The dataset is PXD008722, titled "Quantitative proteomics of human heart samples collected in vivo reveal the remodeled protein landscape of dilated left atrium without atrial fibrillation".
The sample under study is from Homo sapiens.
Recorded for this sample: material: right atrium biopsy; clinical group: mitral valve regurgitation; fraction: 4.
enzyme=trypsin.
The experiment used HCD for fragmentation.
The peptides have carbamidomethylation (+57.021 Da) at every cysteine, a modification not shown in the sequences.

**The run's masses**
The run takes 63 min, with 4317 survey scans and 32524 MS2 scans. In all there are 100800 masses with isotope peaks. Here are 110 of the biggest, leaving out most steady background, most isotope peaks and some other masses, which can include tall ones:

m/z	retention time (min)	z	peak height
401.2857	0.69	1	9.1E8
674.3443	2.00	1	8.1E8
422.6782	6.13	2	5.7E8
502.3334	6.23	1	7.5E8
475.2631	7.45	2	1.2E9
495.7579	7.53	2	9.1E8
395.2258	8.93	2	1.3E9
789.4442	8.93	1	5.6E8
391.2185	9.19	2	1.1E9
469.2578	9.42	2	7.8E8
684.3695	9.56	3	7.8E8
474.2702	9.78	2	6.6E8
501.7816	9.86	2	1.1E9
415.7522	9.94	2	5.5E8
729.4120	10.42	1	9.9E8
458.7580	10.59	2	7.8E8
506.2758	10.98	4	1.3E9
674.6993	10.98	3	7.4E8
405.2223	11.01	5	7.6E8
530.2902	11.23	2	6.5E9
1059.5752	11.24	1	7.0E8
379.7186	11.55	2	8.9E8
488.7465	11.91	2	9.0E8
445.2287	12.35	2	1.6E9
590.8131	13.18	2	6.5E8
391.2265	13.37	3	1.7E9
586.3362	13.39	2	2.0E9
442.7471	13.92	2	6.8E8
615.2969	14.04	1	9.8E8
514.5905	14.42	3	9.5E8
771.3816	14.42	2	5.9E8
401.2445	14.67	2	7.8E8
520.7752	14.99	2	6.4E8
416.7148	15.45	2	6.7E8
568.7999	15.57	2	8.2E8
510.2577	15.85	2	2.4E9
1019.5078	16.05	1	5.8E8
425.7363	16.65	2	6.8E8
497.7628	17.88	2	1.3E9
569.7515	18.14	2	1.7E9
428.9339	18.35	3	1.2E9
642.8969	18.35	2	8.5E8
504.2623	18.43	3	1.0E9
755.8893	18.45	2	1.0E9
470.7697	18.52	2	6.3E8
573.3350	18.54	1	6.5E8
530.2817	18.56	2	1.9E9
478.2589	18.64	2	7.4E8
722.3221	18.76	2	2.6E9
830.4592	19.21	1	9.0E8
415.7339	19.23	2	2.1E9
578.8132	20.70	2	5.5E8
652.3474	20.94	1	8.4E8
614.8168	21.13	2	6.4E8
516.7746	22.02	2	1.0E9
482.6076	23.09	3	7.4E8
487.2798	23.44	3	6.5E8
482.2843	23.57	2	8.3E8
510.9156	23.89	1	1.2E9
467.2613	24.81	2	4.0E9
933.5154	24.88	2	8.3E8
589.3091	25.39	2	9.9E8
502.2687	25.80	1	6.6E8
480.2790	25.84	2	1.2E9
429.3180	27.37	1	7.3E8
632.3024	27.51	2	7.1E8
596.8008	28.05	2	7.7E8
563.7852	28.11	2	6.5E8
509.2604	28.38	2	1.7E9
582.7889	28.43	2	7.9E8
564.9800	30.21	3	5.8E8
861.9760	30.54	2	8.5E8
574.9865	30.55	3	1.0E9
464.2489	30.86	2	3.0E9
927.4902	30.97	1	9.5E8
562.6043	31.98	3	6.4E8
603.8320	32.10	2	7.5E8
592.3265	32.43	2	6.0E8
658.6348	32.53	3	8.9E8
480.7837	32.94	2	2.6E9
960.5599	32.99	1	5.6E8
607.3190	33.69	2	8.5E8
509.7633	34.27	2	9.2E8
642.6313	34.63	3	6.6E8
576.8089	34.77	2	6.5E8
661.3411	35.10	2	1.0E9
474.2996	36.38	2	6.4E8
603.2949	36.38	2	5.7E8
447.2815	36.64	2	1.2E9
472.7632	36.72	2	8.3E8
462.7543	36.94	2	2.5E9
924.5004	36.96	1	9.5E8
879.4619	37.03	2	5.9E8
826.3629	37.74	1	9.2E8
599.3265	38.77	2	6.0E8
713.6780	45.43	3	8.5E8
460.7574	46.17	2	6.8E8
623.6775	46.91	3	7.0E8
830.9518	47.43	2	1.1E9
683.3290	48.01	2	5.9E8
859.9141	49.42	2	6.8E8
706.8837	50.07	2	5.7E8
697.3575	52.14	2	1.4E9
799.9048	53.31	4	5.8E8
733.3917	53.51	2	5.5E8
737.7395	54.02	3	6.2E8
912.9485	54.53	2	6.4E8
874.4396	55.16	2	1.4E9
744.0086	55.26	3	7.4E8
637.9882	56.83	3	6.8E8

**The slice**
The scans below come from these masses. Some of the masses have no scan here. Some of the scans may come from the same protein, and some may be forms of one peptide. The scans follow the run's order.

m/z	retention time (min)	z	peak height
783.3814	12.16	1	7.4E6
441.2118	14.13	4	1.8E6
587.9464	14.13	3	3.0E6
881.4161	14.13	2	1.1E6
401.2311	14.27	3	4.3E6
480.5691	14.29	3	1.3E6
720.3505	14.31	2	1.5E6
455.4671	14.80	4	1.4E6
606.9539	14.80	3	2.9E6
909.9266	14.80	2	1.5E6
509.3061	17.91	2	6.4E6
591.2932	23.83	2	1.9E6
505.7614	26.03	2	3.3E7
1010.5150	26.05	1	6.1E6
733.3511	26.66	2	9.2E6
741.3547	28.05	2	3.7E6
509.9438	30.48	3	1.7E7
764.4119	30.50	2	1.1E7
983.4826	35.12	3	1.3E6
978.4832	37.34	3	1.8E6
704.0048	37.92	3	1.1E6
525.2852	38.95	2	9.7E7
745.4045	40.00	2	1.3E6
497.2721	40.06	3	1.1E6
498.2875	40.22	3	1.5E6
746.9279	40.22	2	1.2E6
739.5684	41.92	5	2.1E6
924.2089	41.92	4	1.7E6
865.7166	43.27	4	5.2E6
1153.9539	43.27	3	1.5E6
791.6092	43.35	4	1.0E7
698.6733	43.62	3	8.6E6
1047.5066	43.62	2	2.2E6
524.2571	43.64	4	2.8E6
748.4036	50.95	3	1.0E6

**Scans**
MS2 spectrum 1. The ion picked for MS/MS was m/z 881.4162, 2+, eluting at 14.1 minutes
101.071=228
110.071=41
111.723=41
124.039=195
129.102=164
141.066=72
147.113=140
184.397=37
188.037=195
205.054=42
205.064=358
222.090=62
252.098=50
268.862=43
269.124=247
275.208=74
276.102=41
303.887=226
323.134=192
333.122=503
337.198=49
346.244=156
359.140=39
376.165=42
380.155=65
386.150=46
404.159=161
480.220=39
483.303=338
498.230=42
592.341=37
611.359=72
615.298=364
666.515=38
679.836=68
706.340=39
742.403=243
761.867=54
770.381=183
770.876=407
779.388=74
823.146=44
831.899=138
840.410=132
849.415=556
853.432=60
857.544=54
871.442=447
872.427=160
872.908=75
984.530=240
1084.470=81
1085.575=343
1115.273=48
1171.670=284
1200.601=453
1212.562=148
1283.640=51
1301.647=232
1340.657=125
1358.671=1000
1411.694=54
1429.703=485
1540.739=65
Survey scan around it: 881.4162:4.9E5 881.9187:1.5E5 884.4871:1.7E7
Candidate: GM(ox)QAGTDTLEMQHAKK - 99%
Peak identities:
mz,ion
101.071,immonium Q
110.071,immonium H
129.102,y1-H2O
141.066,b2-CH4SO
147.113,y1
205.064,b2
269.124,b3-CH4SO
275.208,y2
276.102,internal M(ox)Q
333.122,b3
337.198,internal HAK
346.244,y3
376.165,a4
386.150,b4-H2O
404.159,b4
483.303,y4
498.230,b6-CH4SO
611.359,y5
679.836,y12²⁺
742.403,y6
770.381,y14-H2O²⁺
770.876,y14-NH3²⁺
779.388,y14²⁺
849.415,p-CH4SO²⁺
853.432,y7-H2O
871.442,y7
872.908,p-NH3²⁺
984.530,y8
1085.575,y9
1200.601,y10
1283.640,y11-H2O
1301.647,y11
1340.657,y12-H2O
1358.671,y12
1411.694,y13-H2O
1429.703,y13
1540.739,y14-NH3

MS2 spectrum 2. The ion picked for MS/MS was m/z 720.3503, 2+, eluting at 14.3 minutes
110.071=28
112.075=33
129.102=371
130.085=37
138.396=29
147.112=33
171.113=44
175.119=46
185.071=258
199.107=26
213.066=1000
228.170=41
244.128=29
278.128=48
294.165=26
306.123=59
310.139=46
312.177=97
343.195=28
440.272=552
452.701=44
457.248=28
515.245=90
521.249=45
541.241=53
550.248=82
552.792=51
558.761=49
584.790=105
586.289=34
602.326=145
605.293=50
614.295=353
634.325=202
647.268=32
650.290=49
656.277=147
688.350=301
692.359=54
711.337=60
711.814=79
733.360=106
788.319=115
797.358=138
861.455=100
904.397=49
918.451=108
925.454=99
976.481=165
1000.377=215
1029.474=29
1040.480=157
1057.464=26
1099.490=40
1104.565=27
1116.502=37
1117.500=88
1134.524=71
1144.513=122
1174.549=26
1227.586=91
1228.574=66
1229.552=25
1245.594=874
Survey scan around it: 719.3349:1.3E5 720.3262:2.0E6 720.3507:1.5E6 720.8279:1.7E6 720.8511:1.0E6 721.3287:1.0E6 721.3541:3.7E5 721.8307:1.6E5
Candidate: GDVKDKFEAM(ox)QR - 90%
Peak identities:
mz,ion
175.119,y1
244.128,a3
457.248,y4-CH4SO
515.245,b5
521.249,y4
552.792,y9-CH4SO²⁺
584.790,y9²⁺
586.289,y5-CH4SO
602.326,y10-CH4SO²⁺
634.325,y10²⁺
650.290,y5
688.350,p-CH4SO²⁺
711.337,p-H2O²⁺
733.360,y6-CH4SO
797.358,y6
861.455,y7-CH4SO
925.454,y7
976.481,y8-CH4SO
1040.480,y8

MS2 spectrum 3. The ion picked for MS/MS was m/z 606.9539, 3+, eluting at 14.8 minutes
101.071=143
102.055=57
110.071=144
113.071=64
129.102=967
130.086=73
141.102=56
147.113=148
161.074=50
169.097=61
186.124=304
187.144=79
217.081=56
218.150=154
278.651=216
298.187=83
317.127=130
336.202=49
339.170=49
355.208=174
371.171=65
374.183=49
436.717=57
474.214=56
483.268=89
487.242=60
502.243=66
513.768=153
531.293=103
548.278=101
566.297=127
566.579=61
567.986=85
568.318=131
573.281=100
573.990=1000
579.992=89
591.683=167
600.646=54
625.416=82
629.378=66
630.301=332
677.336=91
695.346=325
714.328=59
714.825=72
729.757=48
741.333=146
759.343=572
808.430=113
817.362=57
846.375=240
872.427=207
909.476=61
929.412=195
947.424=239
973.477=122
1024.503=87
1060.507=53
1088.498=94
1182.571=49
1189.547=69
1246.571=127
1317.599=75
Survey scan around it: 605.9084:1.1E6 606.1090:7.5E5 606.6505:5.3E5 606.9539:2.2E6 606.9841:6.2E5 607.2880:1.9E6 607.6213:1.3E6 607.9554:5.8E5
Candidate: GKGMQAGTDTLEM(ox)QHAK - 99%
Peak identities:
mz,ion
101.071,immonium Q
102.055,immonium E
110.071,immonium H
113.071,b3-H2O²⁺
129.102,y1-H2O
130.086,y1-NH3
147.113,y1
169.097,b2-NH3
186.124,b2
217.081,internal TD
218.150,y2
317.127,internal GMQ
355.208,y3
371.171,y6-H2O²⁺
374.183,b4
436.717,y7²⁺
474.214,b10²⁺
483.268,y4
487.242,y8²⁺
502.243,b5
573.281,b6
630.301,b7
695.346,y6-CH4SO
714.328,b8-NH3
714.825,y13-NH3²⁺
741.333,y6-H2O
759.343,y6
808.430,y7-CH4SO
817.362,y15²⁺
846.375,b9
872.427,y7
909.476,y8-CH4SO
929.412,b10-H2O
947.424,b10
973.477,y8
1024.503,y9-CH4SO
1060.507,b11
1088.498,y9
1182.571,y11-CH4SO
1189.547,b12
1246.571,y11
1317.599,y12

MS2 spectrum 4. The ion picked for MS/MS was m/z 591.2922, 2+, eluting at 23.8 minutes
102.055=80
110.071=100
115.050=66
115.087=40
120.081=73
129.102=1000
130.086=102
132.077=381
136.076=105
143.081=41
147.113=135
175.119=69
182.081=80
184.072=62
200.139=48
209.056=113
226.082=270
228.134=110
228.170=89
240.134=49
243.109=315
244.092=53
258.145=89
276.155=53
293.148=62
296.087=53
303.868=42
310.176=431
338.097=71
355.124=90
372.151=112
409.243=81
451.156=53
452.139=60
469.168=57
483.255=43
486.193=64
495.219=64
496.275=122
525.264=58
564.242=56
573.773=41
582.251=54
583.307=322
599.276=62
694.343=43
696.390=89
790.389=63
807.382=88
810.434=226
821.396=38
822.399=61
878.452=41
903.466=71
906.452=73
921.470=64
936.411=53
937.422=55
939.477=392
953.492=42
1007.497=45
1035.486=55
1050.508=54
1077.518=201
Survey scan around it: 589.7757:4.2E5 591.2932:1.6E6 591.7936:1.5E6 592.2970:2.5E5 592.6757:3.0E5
Candidate: NQENISSVKY - 99%
Peak identities:
mz,ion
102.055,immonium E
136.076,immonium Y
182.081,y1
200.139,internal NI-CO
226.082,b2-NH3
228.134,internal NI
228.170,internal VK
243.109,b2
244.092,internal EN
293.148,y2-NH3
310.176,y2
355.124,b3-NH3
372.151,b3
409.243,y3
469.168,b4-NH3
486.193,b4
496.275,y4
525.264,y9-H2O²⁺
582.251,b5-NH3
583.307,y5
599.276,b5
696.390,y6
810.434,y7
921.470,y8-H2O
939.477,y8
1050.508,y9-NH3

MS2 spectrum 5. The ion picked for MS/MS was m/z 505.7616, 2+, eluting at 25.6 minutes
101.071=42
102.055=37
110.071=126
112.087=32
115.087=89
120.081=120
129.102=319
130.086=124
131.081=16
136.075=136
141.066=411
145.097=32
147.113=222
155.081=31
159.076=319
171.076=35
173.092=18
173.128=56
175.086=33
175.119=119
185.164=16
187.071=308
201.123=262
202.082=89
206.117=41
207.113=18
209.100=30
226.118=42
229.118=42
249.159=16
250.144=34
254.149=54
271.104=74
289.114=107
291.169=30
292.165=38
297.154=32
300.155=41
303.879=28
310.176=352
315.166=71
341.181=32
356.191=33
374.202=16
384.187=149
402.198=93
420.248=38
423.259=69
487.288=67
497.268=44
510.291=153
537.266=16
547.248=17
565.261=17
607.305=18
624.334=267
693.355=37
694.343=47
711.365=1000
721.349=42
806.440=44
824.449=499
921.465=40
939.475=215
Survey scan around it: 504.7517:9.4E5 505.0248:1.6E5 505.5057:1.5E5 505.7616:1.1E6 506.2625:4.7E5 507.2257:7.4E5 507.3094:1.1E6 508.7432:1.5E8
Candidate: ADLSNSLYK - 99%
Peak identities:
mz,ion
129.102,y1-H2O
130.086,y1-NH3
136.075,immonium Y
147.113,y1
159.076,a2
173.128,internal LS-CO
187.071,b2
201.123,internal LS
202.082,internal SN
229.118,internal DL
271.104,internal SNS-H2O
289.114,internal SNS
292.165,y2-H2O
297.154,internal LSN-H2O
300.155,b3
310.176,y2
315.166,internal LSN
402.198,internal LSNS
423.259,y3
510.291,y4
607.305,y5-NH3
624.334,y5
693.355,y6-H2O
694.343,y6-NH3
711.365,y6
806.440,y7-H2O
824.449,y7
921.465,y8-H2O
939.475,y8

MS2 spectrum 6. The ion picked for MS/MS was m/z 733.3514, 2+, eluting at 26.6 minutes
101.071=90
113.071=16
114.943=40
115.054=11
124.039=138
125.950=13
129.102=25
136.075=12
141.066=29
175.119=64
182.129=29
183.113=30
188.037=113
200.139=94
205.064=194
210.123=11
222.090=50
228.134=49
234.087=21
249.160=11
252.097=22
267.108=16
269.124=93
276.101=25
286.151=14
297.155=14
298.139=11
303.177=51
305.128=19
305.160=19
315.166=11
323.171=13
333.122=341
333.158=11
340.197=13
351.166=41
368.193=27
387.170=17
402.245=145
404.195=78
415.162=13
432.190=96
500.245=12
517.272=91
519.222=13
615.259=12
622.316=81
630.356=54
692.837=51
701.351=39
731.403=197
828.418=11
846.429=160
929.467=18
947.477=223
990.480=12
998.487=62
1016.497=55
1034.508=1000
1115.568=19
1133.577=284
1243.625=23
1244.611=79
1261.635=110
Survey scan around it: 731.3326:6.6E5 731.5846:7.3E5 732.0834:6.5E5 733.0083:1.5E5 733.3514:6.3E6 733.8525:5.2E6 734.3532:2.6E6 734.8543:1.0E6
Candidate: GM(ox)QVSTDTLDVQR - 99%
Peak identities:
mz,ion
101.071,immonium Q
141.066,b2-CH4SO
175.119,y1
200.139,internal QV-CO
205.064,b2
228.134,internal QV
269.124,b3-CH4SO
276.101,internal M(ox)Q
286.151,y2-NH3
297.155,internal QVS-H2O
303.177,y2
305.128,a3
315.166,internal QVS
333.122,b3
368.193,b4-CH4SO
402.245,y3
404.195,a4
415.162,b4-NH3
432.190,b4
500.245,y4-NH3
517.272,y4
519.222,b5
622.316,y11-H2O²⁺
630.356,y5
701.351,p-CH4SO²⁺
731.403,y6
828.418,y7-H2O
846.429,y7
929.467,y8-H2O
947.477,y8
1016.497,y9-H2O
1034.508,y9
1115.568,y10-H2O
1133.577,y10
1243.625,y11-H2O
1244.611,y11-NH3
1261.635,y11

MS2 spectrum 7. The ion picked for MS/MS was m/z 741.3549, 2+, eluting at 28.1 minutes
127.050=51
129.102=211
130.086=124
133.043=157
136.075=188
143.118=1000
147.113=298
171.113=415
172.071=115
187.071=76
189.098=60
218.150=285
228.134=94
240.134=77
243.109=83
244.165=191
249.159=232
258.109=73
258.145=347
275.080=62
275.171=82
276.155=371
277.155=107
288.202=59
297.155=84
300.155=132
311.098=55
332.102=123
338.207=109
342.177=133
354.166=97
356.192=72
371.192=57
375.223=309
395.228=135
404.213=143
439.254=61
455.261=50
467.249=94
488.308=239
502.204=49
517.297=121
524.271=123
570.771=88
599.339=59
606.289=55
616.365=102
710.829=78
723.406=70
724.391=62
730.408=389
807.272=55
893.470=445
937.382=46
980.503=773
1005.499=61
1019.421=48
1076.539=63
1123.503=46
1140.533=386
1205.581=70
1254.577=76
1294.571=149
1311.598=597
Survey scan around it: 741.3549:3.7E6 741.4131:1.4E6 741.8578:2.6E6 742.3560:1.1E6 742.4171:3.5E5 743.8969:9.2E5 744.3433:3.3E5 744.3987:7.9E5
Candidate: AVGNCSYNQLVEK - 99%
Peak identities:
mz,ion
129.102,y1-H2O
130.086,y1-NH3
133.043,immonium C(cam)
136.075,immonium Y
143.118,a2
147.113,y1
171.113,b2
172.071,internal GN
228.134,b3
243.109,internal NQ
258.145,y2-H2O
275.080,internal NC
276.155,y2
332.102,internal GNC
342.177,b4
356.192,internal NQL
375.223,y3
455.261,internal NQLV
488.308,y4
502.204,b5
570.771,y9²⁺
599.339,y5-NH3
616.365,y5
730.408,y6
893.470,y7
980.503,y8
1123.503,y9-NH3
1140.533,y9
1254.577,y10
1294.571,y11-NH3
1311.598,y11

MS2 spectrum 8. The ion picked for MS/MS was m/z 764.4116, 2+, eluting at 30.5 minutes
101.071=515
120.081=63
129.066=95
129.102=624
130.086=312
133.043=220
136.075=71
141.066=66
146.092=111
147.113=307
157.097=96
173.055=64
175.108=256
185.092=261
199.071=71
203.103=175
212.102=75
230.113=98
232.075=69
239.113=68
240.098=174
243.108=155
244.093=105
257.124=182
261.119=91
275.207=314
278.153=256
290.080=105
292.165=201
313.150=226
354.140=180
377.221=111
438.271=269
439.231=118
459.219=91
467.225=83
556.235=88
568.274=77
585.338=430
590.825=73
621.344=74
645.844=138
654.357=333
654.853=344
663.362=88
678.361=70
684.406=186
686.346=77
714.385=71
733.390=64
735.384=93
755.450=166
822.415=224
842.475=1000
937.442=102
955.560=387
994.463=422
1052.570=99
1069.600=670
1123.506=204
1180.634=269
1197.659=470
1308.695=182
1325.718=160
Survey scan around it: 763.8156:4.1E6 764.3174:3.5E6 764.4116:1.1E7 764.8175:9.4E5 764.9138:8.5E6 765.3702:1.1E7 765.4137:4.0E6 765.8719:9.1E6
Candidate: TTQQNISAVFYKK - 99%
Peak identities:
mz,ion
101.071,immonium Q
120.081,immonium F
129.102,y1-H2O
130.086,y1-NH3
136.075,immonium Y
147.113,y1
175.108,a2
185.092,b2-H2O
203.103,b2
212.102,internal TQ-H2O
230.113,internal TQ
243.108,internal QN
257.124,internal QQ
275.207,y2
292.165,internal YK
313.150,b3-H2O
438.271,y3
439.231,internal FYK
459.219,b4
556.235,b5-NH3
585.338,y4
590.825,y10-NH3²⁺
654.357,y11-H2O²⁺
654.853,y11-NH3²⁺
663.362,y11²⁺
684.406,y5
686.346,b6
755.450,y6
842.475,y7
955.560,y8
1052.570,y9-NH3
1069.600,y9
1180.634,y10-NH3
1197.659,y10
1308.695,y11-NH3
1325.718,y11

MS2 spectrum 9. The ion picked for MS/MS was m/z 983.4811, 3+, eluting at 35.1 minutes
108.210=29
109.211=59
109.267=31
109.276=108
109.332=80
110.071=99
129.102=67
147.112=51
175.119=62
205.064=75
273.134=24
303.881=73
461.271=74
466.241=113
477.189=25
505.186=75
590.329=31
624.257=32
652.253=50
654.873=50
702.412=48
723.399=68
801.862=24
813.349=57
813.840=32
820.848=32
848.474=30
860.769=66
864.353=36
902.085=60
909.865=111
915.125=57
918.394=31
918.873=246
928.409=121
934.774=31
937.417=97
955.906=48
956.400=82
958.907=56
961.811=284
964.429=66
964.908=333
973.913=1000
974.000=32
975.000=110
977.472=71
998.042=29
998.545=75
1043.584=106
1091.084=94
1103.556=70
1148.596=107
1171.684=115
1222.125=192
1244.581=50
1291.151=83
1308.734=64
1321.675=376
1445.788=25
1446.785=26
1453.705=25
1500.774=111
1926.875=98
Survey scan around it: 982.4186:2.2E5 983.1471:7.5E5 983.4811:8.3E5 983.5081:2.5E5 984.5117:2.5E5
Candidate: GM(ox)YHFDADAVEHLHHKGNAVLQSQVK picked at isotope +1 - 98%
Peak identities:
mz,ion
110.071,immonium H
129.102,y1-H2O
147.112,y1
205.064,b2
461.271,y4
477.189,a4
505.186,b4
624.257,a5
652.253,b5
654.873,y12²⁺
702.412,y6
723.399,y13²⁺
848.474,y15²⁺
860.769,y23³⁺
915.125,y24³⁺
961.811,p-CH4SO³⁺
977.472,p-NH3³⁺
998.042,y18²⁺
998.545,y18²⁺ M+1
1043.584,y10
1091.084,y20²⁺
1148.596,y21²⁺
1171.684,y11
1222.125,y22²⁺
1308.734,y12
1445.788,y13
1446.785,y13 M+1

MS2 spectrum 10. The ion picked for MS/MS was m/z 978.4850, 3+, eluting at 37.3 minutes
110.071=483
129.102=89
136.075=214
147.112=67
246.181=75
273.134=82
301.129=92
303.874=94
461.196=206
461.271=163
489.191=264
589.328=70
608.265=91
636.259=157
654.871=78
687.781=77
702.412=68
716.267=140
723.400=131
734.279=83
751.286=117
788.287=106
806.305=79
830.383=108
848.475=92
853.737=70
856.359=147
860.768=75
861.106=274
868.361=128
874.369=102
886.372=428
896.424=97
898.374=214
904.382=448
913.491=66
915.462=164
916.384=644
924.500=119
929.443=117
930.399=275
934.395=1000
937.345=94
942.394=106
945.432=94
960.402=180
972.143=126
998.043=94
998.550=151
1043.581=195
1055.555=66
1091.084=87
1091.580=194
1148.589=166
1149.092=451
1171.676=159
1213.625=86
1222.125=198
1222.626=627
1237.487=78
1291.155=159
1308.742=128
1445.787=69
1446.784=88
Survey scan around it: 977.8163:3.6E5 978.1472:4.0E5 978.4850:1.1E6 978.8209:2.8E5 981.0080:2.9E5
Candidate: GMYHFDADAVEHLHHKGNAVLQSQVK picked at isotope +2 - 99%
Peak identities:
mz,ion
110.071,immonium H
129.102,y1-H2O
136.075,immonium Y
147.112,y1
246.181,y2
461.196,a4
461.271,y4
489.191,b4
589.328,y5
608.265,a5
636.259,b5
654.871,y12²⁺
702.412,y6
723.400,y13²⁺
751.286,b6
848.475,y15²⁺
860.768,y23³⁺
861.106,y23³⁺ M+1
937.345,b8
972.143,p-NH3³⁺
998.043,y18²⁺
998.550,y18²⁺ M+1
1043.581,y10
1055.555,y19²⁺
1091.084,y20²⁺
1091.580,y20²⁺ M+1
1148.589,y21²⁺
1149.092,y21²⁺ M+1
1171.676,y11
1222.125,y22²⁺
1222.626,y22²⁺ M+1
1308.742,y12
1445.787,y13
1446.784,y13 M+1

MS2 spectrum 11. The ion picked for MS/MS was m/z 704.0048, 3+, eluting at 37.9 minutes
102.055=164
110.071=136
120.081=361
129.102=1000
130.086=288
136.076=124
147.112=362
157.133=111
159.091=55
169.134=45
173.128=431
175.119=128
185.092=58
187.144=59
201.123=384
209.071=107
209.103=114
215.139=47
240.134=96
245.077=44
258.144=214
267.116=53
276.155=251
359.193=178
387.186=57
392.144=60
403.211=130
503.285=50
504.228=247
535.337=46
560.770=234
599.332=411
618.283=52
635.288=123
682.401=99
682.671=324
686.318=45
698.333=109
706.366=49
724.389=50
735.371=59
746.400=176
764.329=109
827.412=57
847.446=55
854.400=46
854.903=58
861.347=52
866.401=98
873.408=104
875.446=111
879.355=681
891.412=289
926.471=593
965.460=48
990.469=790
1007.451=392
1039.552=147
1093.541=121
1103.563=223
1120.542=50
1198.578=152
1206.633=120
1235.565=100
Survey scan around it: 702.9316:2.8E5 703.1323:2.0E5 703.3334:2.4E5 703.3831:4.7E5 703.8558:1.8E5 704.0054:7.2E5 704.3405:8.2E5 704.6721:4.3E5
Candidate: M(ox)RVPVFEDIKDETEEEK - 99%
Peak identities:
mz,ion
102.055,immonium E
120.081,immonium F
129.102,y1-H2O
130.086,y1-NH3
147.112,y1
245.077,internal ED
258.144,y2-H2O
276.155,y2
387.186,y3-H2O
392.144,internal FED
403.211,b3
504.228,y8²⁺
535.337,b5-CH4SO
560.770,y9²⁺
599.332,b5
618.283,y10²⁺
635.288,y5
682.401,b6-CH4SO
682.671,p-CH4SO³⁺
698.333,p-NH3³⁺
746.400,b6
764.329,y6
847.446,a7
854.400,y14²⁺
854.903,y14²⁺ M+1
861.347,y7-H2O
875.446,b7
879.355,y7
926.471,b8-CH4SO
990.469,b8
1007.451,y8
1039.552,b9-CH4SO
1103.563,b9
1120.542,y9
1235.565,y10

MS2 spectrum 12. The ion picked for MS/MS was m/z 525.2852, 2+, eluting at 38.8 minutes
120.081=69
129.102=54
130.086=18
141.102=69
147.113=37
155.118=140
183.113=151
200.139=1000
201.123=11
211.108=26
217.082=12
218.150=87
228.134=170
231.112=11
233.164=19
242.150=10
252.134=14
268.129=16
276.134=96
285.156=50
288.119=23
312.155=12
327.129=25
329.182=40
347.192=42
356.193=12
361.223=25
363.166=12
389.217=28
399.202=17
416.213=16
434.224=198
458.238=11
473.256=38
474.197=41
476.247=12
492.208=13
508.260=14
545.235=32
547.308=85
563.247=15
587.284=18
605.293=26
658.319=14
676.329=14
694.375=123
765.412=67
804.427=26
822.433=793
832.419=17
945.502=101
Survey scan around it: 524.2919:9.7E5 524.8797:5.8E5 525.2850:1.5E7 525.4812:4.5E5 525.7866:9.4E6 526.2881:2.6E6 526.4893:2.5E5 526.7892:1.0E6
Candidate: NIGAFISEAK - 99%
Peak identities:
mz,ion
120.081,immonium F
129.102,y1-H2O
130.086,y1-NH3
147.113,y1
200.139,a2
201.123,y2-NH3
211.108,b2-NH3
217.082,internal SE
218.150,y2
228.134,b2
242.150,internal IGA
268.129,b3-NH3
276.134,internal GAF
285.156,b3
288.119,internal SEA
329.182,y3-H2O
347.192,y3
356.193,b4
389.217,internal IGAF
416.213,y4-H2O
434.224,y4
547.308,y5
694.375,y6
765.412,y7
804.427,y8-H2O
822.433,y8
832.419,b8

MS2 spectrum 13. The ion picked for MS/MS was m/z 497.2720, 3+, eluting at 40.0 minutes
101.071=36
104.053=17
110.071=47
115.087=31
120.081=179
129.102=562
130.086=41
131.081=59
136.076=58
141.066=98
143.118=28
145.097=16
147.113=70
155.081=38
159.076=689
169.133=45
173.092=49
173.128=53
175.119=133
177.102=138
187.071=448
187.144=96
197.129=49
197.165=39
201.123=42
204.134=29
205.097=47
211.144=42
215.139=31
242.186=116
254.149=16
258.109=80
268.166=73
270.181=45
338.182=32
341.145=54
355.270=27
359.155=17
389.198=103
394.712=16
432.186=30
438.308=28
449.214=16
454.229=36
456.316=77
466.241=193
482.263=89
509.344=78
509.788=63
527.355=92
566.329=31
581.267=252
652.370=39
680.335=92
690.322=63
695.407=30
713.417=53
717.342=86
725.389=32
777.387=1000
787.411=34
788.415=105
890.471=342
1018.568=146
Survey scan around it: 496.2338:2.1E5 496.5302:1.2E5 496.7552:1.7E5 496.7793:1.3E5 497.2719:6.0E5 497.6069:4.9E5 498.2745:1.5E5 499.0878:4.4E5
Candidate: DAATIKLPVDQYR - 99%
Peak identities:
mz,ion
101.071,immonium Q
136.076,immonium Y
145.097,internal AT-CO
155.081,internal AT-H2O
159.076,a2
169.133,internal PV-CO
173.092,internal AT
175.119,y1
187.071,b2
187.144,internal TI-CO
197.129,internal PV
211.144,internal LP
215.139,internal TI
242.186,internal IK
258.109,b3
338.182,y2
341.145,b4-H2O
355.270,internal IKL
359.155,b4
389.198,y6²⁺
438.308,internal KLPV
449.214,y3-NH3
454.229,b5-H2O
456.316,internal TIKL
466.241,y3
509.788,y8²⁺
566.329,y9²⁺
581.267,y4
652.370,y11²⁺
680.335,y5
695.407,b7-H2O
713.417,b7
777.387,y6
890.471,y7
1018.568,y8

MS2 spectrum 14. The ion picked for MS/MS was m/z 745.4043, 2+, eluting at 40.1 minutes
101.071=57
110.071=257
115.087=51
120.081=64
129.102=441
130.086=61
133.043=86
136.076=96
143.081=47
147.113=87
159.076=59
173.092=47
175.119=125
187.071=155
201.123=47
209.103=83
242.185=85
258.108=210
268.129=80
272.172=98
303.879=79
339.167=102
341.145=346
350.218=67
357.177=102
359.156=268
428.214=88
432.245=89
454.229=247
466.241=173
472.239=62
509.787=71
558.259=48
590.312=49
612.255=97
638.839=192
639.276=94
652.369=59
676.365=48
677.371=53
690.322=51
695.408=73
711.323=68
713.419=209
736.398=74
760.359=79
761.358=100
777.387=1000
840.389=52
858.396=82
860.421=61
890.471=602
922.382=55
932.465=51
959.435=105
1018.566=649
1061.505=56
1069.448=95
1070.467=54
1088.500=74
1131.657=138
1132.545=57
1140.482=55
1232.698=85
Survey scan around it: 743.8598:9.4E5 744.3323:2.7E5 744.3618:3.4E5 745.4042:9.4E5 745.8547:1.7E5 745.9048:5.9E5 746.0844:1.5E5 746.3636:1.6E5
Same neutral mass as scan 13, in a different charge state and at about the same time. The peaks in common include that scan's b7, y1, y3, y6, y7, y8, y8²⁺ and y11²⁺.
Candidate: DAATIKLPVDQYR - 99%
Peak identities:
mz,ion
101.071,immonium Q
115.087,internal AA-CO
136.076,immonium Y
143.081,internal AA
159.076,a2
173.092,internal AT
175.119,y1
187.071,b2
242.185,internal IK
258.108,b3
341.145,b4-H2O
359.156,b4
454.229,b5-H2O
466.241,y3
472.239,b5
509.787,y8²⁺
652.369,y11²⁺
695.408,b7-H2O
713.419,b7
736.398,p-H2O²⁺
760.359,y6-NH3
777.387,y6
890.471,y7
1018.566,y8
1131.657,y9
1232.698,y10

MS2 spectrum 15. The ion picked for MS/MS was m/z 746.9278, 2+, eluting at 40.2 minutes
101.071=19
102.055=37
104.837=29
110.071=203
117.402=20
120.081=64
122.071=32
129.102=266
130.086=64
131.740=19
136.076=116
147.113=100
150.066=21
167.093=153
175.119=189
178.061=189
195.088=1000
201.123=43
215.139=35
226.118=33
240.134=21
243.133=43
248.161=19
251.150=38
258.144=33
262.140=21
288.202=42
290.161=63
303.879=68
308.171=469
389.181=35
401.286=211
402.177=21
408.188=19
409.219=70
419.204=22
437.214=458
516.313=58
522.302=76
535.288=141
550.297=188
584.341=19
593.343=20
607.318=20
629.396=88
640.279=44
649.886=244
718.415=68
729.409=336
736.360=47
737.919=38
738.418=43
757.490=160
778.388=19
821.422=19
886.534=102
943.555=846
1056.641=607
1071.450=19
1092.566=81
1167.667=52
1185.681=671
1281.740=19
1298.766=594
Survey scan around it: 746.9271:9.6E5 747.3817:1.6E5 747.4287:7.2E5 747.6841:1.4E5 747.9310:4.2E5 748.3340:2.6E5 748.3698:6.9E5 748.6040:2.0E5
Candidate: GHLEIGEKLDIIR - 99%
Peak identities:
mz,ion
102.055,immonium E
110.071,immonium H
167.093,a2
175.119,y1
195.088,b2
215.139,internal LE-CO
240.134,internal EK-H2O
243.133,internal LE
251.150,internal HL
258.144,internal EK
288.202,y2
290.161,b3-H2O
308.171,b3
401.286,y3
409.219,a4
419.204,b4-H2O
437.214,b4
516.313,y4
522.302,a5
550.297,b5
584.341,y10-H2O²⁺
593.343,y10²⁺
607.318,b6
629.396,y5
649.886,y11²⁺
718.415,y12²⁺
736.360,b7
737.919,p-H2O²⁺
738.418,p-NH3²⁺
757.490,y6
886.534,y7
943.555,y8
1056.641,y9
1092.566,b10
1167.667,y10-H2O
1185.681,y10
1281.740,y11-NH3
1298.766,y11

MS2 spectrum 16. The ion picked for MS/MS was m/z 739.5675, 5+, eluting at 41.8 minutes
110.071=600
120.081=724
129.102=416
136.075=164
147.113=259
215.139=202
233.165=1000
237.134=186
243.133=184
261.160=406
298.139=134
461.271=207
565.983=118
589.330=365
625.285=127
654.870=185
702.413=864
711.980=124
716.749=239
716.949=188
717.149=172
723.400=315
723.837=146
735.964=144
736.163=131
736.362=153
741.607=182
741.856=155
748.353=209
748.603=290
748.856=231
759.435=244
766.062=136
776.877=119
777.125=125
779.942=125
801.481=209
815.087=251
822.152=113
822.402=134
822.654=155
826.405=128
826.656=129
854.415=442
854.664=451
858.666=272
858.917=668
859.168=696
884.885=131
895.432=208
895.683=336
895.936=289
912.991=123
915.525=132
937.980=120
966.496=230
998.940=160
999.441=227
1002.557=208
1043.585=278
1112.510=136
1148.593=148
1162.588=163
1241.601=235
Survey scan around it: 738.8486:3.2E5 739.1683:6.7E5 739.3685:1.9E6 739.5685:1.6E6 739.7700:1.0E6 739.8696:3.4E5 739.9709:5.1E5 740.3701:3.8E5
Candidate: LFEENKGMYHFDADAVEHLHHKGNAVLQSQVK picked at isotope +2 - 98%
Peak identities:
mz,ion
110.071,immonium H
120.081,immonium F
129.102,y1-H2O
136.075,immonium Y
147.113,y1
233.165,a2
261.160,b2
461.271,y4
565.983,y15³⁺
589.330,y5
625.285,b10²⁺
654.870,y12²⁺
702.413,y6
711.980,b18³⁺
723.400,y13²⁺
766.062,y21³⁺
779.942,y14²⁺
801.481,y7
815.087,y22³⁺
884.885,b15²⁺
912.991,y16²⁺
998.940,b17²⁺
999.441,b17²⁺ M+1
1043.585,y10
1112.510,b9
1148.593,y21²⁺

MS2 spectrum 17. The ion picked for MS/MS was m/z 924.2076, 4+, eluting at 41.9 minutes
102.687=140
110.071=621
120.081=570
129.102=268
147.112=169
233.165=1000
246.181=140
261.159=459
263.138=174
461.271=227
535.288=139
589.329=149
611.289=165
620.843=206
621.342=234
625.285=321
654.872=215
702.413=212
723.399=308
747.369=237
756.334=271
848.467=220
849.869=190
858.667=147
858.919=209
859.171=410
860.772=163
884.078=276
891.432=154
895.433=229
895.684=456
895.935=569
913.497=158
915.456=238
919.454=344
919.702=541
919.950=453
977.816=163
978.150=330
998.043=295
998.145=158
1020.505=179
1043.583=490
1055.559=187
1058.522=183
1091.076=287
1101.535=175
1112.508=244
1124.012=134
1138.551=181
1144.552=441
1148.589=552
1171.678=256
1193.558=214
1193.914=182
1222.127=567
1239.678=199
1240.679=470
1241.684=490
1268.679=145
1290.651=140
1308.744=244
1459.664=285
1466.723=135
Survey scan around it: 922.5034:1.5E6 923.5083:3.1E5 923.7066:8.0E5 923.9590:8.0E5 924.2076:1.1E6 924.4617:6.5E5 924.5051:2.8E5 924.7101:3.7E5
Candidate: LFEENKGMYHFDADAVEHLHHKGNAVLQSQVK picked at isotope +2 - 99%
Peak identities:
mz,ion
110.071,immonium H
120.081,immonium F
129.102,y1-H2O
147.112,y1
233.165,a2
246.181,y2
261.159,b2
461.271,y4
589.329,y5
625.285,b10²⁺
654.872,y12²⁺
702.413,y6
723.399,y13²⁺
756.334,b12²⁺
848.467,y15²⁺
858.667,y30⁴⁺
858.919,y30⁴⁺ M+1
859.171,y30⁴⁺ M+2
860.772,y23³⁺
895.433,y31⁴⁺
895.684,y31⁴⁺ M+1
895.935,y31⁴⁺ M+2
919.454,p-NH3⁴⁺
919.702,p-NH3⁴⁺ M+1
919.950,p-NH3⁴⁺ M+2
977.816,y26³⁺
978.150,y26³⁺ M+1
998.043,y18²⁺
1020.505,y27³⁺
1043.583,y10
1055.559,y19²⁺
1058.522,y28³⁺
1091.076,y20²⁺
1101.535,y29³⁺
1112.508,b9
1124.012,b19²⁺
1144.552,y30³⁺
1148.589,y21²⁺
1171.678,y11
1222.127,y22²⁺
1290.651,y23²⁺
1308.744,y12

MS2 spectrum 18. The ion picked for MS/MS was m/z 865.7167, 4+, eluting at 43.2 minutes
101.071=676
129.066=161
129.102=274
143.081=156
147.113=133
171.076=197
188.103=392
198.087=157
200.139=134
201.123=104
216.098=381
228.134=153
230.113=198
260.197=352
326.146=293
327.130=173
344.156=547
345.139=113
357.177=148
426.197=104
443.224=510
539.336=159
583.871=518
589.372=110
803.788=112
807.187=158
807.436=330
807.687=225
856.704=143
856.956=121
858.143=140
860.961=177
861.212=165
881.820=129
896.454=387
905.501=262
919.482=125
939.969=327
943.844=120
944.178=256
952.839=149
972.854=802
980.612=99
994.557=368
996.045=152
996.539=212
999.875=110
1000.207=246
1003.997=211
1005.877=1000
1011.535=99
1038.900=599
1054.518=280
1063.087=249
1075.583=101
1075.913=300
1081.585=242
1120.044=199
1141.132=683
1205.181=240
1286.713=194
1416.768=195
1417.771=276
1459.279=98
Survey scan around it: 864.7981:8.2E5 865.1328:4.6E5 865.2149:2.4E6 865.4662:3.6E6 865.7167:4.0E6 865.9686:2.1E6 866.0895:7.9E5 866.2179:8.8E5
Candidate: NTQVVSDAAYKGVHPHIVEMDRRPGIIVDLK picked at isotope +2 - 99%
Peak identities:
mz,ion
101.071,immonium Q
129.102,y1-H2O
143.081,internal AA
147.113,y1
188.103,a2
198.087,b2-H2O
200.139,internal QV-CO
216.098,b2
228.134,internal QV
230.113,internal TQ
260.197,y2
326.146,b3-H2O
327.130,b3-NH3
344.156,b3
345.139,internal SDAA
426.197,b4-NH3
443.224,b4
583.871,y10²⁺
803.788,y21³⁺
858.143,y22³⁺
860.961,p-NH3⁴⁺
861.212,p-NH3⁴⁺ M+1
881.820,y23³⁺
905.501,y24³⁺
943.844,y25³⁺
944.178,y25³⁺ M+1
972.854,y26³⁺
994.557,y17²⁺
1005.877,y27³⁺
1038.900,y28³⁺
1063.087,y18²⁺
1081.585,y29³⁺
1141.132,y20²⁺
1205.181,y21²⁺
1286.713,y22²⁺

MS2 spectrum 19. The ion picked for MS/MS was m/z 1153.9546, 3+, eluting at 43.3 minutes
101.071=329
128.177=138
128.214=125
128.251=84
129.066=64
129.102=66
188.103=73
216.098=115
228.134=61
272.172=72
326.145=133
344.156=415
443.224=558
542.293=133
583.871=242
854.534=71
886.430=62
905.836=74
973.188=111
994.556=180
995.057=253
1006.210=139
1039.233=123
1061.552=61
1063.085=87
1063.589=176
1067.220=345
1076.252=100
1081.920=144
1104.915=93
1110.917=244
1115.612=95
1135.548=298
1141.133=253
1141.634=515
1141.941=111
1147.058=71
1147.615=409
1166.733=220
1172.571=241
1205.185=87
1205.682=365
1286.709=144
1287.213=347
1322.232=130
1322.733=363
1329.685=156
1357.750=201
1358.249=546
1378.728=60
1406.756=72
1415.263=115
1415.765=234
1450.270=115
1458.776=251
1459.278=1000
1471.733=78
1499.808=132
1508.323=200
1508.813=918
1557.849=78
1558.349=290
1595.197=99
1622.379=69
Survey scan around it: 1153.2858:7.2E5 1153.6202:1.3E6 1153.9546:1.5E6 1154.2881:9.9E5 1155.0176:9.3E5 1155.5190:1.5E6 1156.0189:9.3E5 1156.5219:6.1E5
Candidate: NTQVVSDAAYKGVHPHIVEMDRRPGIIVDLK picked at isotope +2 - 90%
Peak identities:
mz,ion
101.071,immonium Q
129.102,y1-H2O
188.103,a2
216.098,b2
326.145,b3-H2O
344.156,b3
443.224,b4
542.293,b5
583.871,y10²⁺
854.534,y8
886.430,b9
994.556,y17²⁺
995.057,y17²⁺ M+1
1063.085,y18²⁺
1063.589,y18²⁺ M+1
1141.133,y20²⁺
1141.634,y20²⁺ M+1
1147.615,p-NH3³⁺
1166.733,y10
1205.185,y21²⁺
1205.682,y21²⁺ M+1
1286.709,y22²⁺
1287.213,y22²⁺ M+1
1322.232,y23²⁺
1322.733,y23²⁺ M+1
1357.750,y24²⁺
1358.249,y24²⁺ M+1
1406.756,y25-NH3²⁺
1415.263,y25²⁺
1415.765,y25²⁺ M+1
1450.270,y26-NH3²⁺
1458.776,y26²⁺
1459.278,y26²⁺ M+1
1499.808,y27-NH3²⁺
1508.323,y27²⁺
1508.813,y27²⁺ M+1
1557.849,y28²⁺
1558.349,y28²⁺ M+1

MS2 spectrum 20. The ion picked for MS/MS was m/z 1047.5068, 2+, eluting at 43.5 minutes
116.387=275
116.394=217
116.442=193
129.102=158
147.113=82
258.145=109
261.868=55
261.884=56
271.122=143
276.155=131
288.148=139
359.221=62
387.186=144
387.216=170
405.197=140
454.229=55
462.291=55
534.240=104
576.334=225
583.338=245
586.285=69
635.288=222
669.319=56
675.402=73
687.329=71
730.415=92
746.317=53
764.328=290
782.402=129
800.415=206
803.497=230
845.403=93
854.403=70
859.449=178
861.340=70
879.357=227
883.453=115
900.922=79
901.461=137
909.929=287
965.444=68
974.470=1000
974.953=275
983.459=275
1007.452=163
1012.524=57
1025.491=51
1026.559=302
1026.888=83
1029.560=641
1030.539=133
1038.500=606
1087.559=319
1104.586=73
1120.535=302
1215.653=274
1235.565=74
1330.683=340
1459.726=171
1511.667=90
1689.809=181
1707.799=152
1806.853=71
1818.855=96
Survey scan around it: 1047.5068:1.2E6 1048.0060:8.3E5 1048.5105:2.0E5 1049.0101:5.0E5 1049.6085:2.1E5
Relative to scan 11, this peptide measures about 15.99 Da lighter. The peaks in common include scan 11's y2, y5, y6, y7, y8, y9, y10 and y14²⁺. Shifted by that mass: that scan's b3 to 387.216, b5 to 583.338, b7 to 859.449, b8 to 974.470, b9 to 1087.559.
Candidate: MRVPVFEDIKDETEEEK - 99%
Peak identities:
mz,ion
129.102,y1-H2O
147.113,y1
258.145,y2-H2O
271.122,b2-NH3
276.155,y2
288.148,b2
359.221,a3
387.186,y3-H2O
387.216,b3
405.197,y3
534.240,y4
583.338,b5
635.288,y5
746.317,y6-H2O
764.328,y6
845.403,b14²⁺
854.403,y14²⁺
859.449,b7
861.340,y7-H2O
879.357,y7
900.922,b15-H2O²⁺
909.929,b15²⁺
965.444,b16-H2O²⁺
974.470,b8
1007.452,y8
1038.500,p-H2O²⁺
1087.559,b9
1120.535,y9
1215.653,b10
1235.565,y10
1330.683,b11
1459.726,b12
1511.667,y12
1689.809,b14
1707.799,y14
1806.853,y15
1818.855,b15

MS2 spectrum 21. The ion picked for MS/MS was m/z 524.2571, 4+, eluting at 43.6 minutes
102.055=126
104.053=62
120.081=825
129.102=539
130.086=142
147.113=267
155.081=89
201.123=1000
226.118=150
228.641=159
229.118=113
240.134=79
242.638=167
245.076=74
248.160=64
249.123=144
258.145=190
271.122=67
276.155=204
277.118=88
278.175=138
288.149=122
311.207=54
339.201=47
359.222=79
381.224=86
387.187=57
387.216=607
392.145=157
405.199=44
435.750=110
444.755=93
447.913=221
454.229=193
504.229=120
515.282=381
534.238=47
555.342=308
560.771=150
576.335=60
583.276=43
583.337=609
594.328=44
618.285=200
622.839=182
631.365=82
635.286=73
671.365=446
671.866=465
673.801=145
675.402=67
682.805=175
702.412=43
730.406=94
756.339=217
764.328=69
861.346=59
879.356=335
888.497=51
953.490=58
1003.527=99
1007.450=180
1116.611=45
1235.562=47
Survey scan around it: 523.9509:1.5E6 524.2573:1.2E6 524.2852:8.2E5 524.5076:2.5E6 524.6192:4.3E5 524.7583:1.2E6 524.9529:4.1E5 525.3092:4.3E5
Same neutral mass as scan 20, in a different charge state and at about the same time. Recurring here: scan 20's y2, y3, y4, y5, y6, y7, y8 and y10.
Candidate: MRVPVFEDIKDETEEEK - 99%
Peak identities:
mz,ion
102.055,immonium E
104.053,immonium M
120.081,immonium F
129.102,y1-H2O
130.086,y1-NH3
147.113,y1
242.638,b4²⁺
245.076,internal ED
249.123,internal FE-CO
258.145,y2-H2O
271.122,b2-NH3
276.155,y2
277.118,internal FE
288.149,b2
359.222,a3
387.187,y3-H2O
387.216,b3
392.145,internal FED
405.199,y3
504.229,y8²⁺
534.238,y4
555.342,a5
560.771,y9²⁺
583.337,b5
618.285,y10²⁺
635.286,y5
673.801,y11-H2O²⁺
682.805,y11²⁺
702.412,a6
730.406,b6
756.339,y12²⁺
764.328,y6
861.346,y7-H2O
879.356,y7
1007.450,y8
1235.562,y10
Looks chimeric with: DLPGALDEKELIEK, charge 3, m/z 523.95; its peaks: b2 229.118, b5 454.229, y5 631.365, y7 888.497, y8 1003.527, y9 1116.611

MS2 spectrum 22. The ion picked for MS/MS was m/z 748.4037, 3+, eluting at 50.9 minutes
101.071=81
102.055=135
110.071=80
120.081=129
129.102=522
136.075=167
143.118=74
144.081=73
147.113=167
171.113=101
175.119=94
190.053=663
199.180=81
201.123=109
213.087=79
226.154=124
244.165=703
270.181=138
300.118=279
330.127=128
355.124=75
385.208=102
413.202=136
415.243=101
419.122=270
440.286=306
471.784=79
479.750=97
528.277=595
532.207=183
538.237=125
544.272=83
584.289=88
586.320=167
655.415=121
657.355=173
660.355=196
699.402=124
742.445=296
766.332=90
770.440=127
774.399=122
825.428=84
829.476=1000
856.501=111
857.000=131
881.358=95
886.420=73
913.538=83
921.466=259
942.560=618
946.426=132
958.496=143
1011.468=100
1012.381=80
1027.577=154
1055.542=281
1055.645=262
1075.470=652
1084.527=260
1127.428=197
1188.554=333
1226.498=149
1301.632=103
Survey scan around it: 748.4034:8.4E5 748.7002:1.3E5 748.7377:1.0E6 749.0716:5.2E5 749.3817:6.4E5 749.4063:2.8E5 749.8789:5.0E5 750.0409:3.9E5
Candidate: (ac)-M(ox)NDISQKAEILLSSSKPVPK - 99%
Peak identities:
mz,ion
101.071,immonium Q
102.055,immonium E
129.102,y1-H2O
147.113,y1
190.053,b1
201.123,internal IS
226.154,y2-H2O
244.165,y2
355.124,b3-CH4SO
415.243,y8²⁺
419.122,b3
440.286,y4
471.784,y9²⁺
532.207,b4
538.237,b9²⁺
655.415,y6
742.445,y7
829.476,y8
856.501,y16²⁺
857.000,y16²⁺ M+1
942.560,y9
946.426,b8
1011.468,b9-CH4SO
1027.577,y19²⁺
1055.645,y10
1075.470,b9
1188.554,b10
1301.632,b11

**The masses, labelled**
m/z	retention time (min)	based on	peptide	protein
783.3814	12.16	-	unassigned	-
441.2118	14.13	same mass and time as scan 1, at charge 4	GM(ox)QAGTDTLEMQHAKK	NEBL
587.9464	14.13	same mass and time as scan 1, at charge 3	GM(ox)QAGTDTLEMQHAKK	NEBL
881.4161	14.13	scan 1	GM(ox)QAGTDTLEMQHAKK	NEBL
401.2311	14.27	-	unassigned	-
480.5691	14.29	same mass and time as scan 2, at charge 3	GDVKDKFEAM(ox)QR	NEXN
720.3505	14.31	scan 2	GDVKDKFEAM(ox)QR	NEXN
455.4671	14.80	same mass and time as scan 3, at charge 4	GKGMQAGTDTLEM(ox)QHAK	NEBL
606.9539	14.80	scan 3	GKGMQAGTDTLEM(ox)QHAK	NEBL
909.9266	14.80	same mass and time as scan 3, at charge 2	GKGMQAGTDTLEM(ox)QHAK	NEBL
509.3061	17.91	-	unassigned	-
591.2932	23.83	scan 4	NQENISSVKY	NEBL
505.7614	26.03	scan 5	ADLSNSLYK	NEBL
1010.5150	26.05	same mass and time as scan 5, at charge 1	ADLSNSLYK	NEBL
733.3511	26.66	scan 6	GM(ox)QVSTDTLDVQR	NEBL
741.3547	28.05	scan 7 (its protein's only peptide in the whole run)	AVGNCSYNQLVEK	MINDY2 (rests on one peptide)
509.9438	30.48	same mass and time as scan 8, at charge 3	TTQQNISAVFYKK	NEBL
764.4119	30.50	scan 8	TTQQNISAVFYKK	NEBL
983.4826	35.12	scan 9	GM(ox)YHFDADAVEHLHHKGNAVLQSQVK picked at isotope +1	NEBL
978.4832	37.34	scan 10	GMYHFDADAVEHLHHKGNAVLQSQVK picked at isotope +2	NEBL
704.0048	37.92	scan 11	M(ox)RVPVFEDIKDETEEEK	NEBL
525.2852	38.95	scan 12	NIGAFISEAK	NEBL
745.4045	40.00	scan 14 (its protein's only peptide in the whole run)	DAATIKLPVDQYR	TRIQK (rests on one peptide)
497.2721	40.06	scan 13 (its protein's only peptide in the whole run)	DAATIKLPVDQYR	TRIQK (rests on one peptide)
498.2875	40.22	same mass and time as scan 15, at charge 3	GHLEIGEKLDIIR	SARS2
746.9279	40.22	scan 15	GHLEIGEKLDIIR	SARS2
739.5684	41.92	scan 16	LFEENKGMYHFDADAVEHLHHKGNAVLQSQVK picked at isotope +2	NEBL
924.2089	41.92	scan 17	LFEENKGMYHFDADAVEHLHHKGNAVLQSQVK picked at isotope +2	NEBL
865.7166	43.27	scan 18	NTQVVSDAAYKGVHPHIVEMDRRPGIIVDLK picked at isotope +2	NEBL
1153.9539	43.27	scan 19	NTQVVSDAAYKGVHPHIVEMDRRPGIIVDLK picked at isotope +2	NEBL
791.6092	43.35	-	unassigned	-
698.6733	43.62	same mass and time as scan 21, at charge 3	MRVPVFEDIKDETEEEK	NEBL
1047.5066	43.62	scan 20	MRVPVFEDIKDETEEEK	NEBL
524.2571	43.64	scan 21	MRVPVFEDIKDETEEEK	NEBL
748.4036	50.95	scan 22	(ac)-M(ox)NDISQKAEILLSSSKPVPK	NEXN

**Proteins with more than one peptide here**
- Scans 1, 3, 4, 5, 6, 8, 9, 10, 11, 12, 16, 17, 18, 19, 20 and 21: 11 peptides of Nebulette (NEBL, O76041). These scans cover residues 1-17, 79-88, 95-103, 307-338, 459-476, 498-510, 585-597, 741-750 and 812-842 of its 1014 residues.
- Scans 2 and 22: 2 peptides of Nexilin (NEXN, Q0ZGT2). These scans cover residues 1-20 and 29-40 of its 675 residues.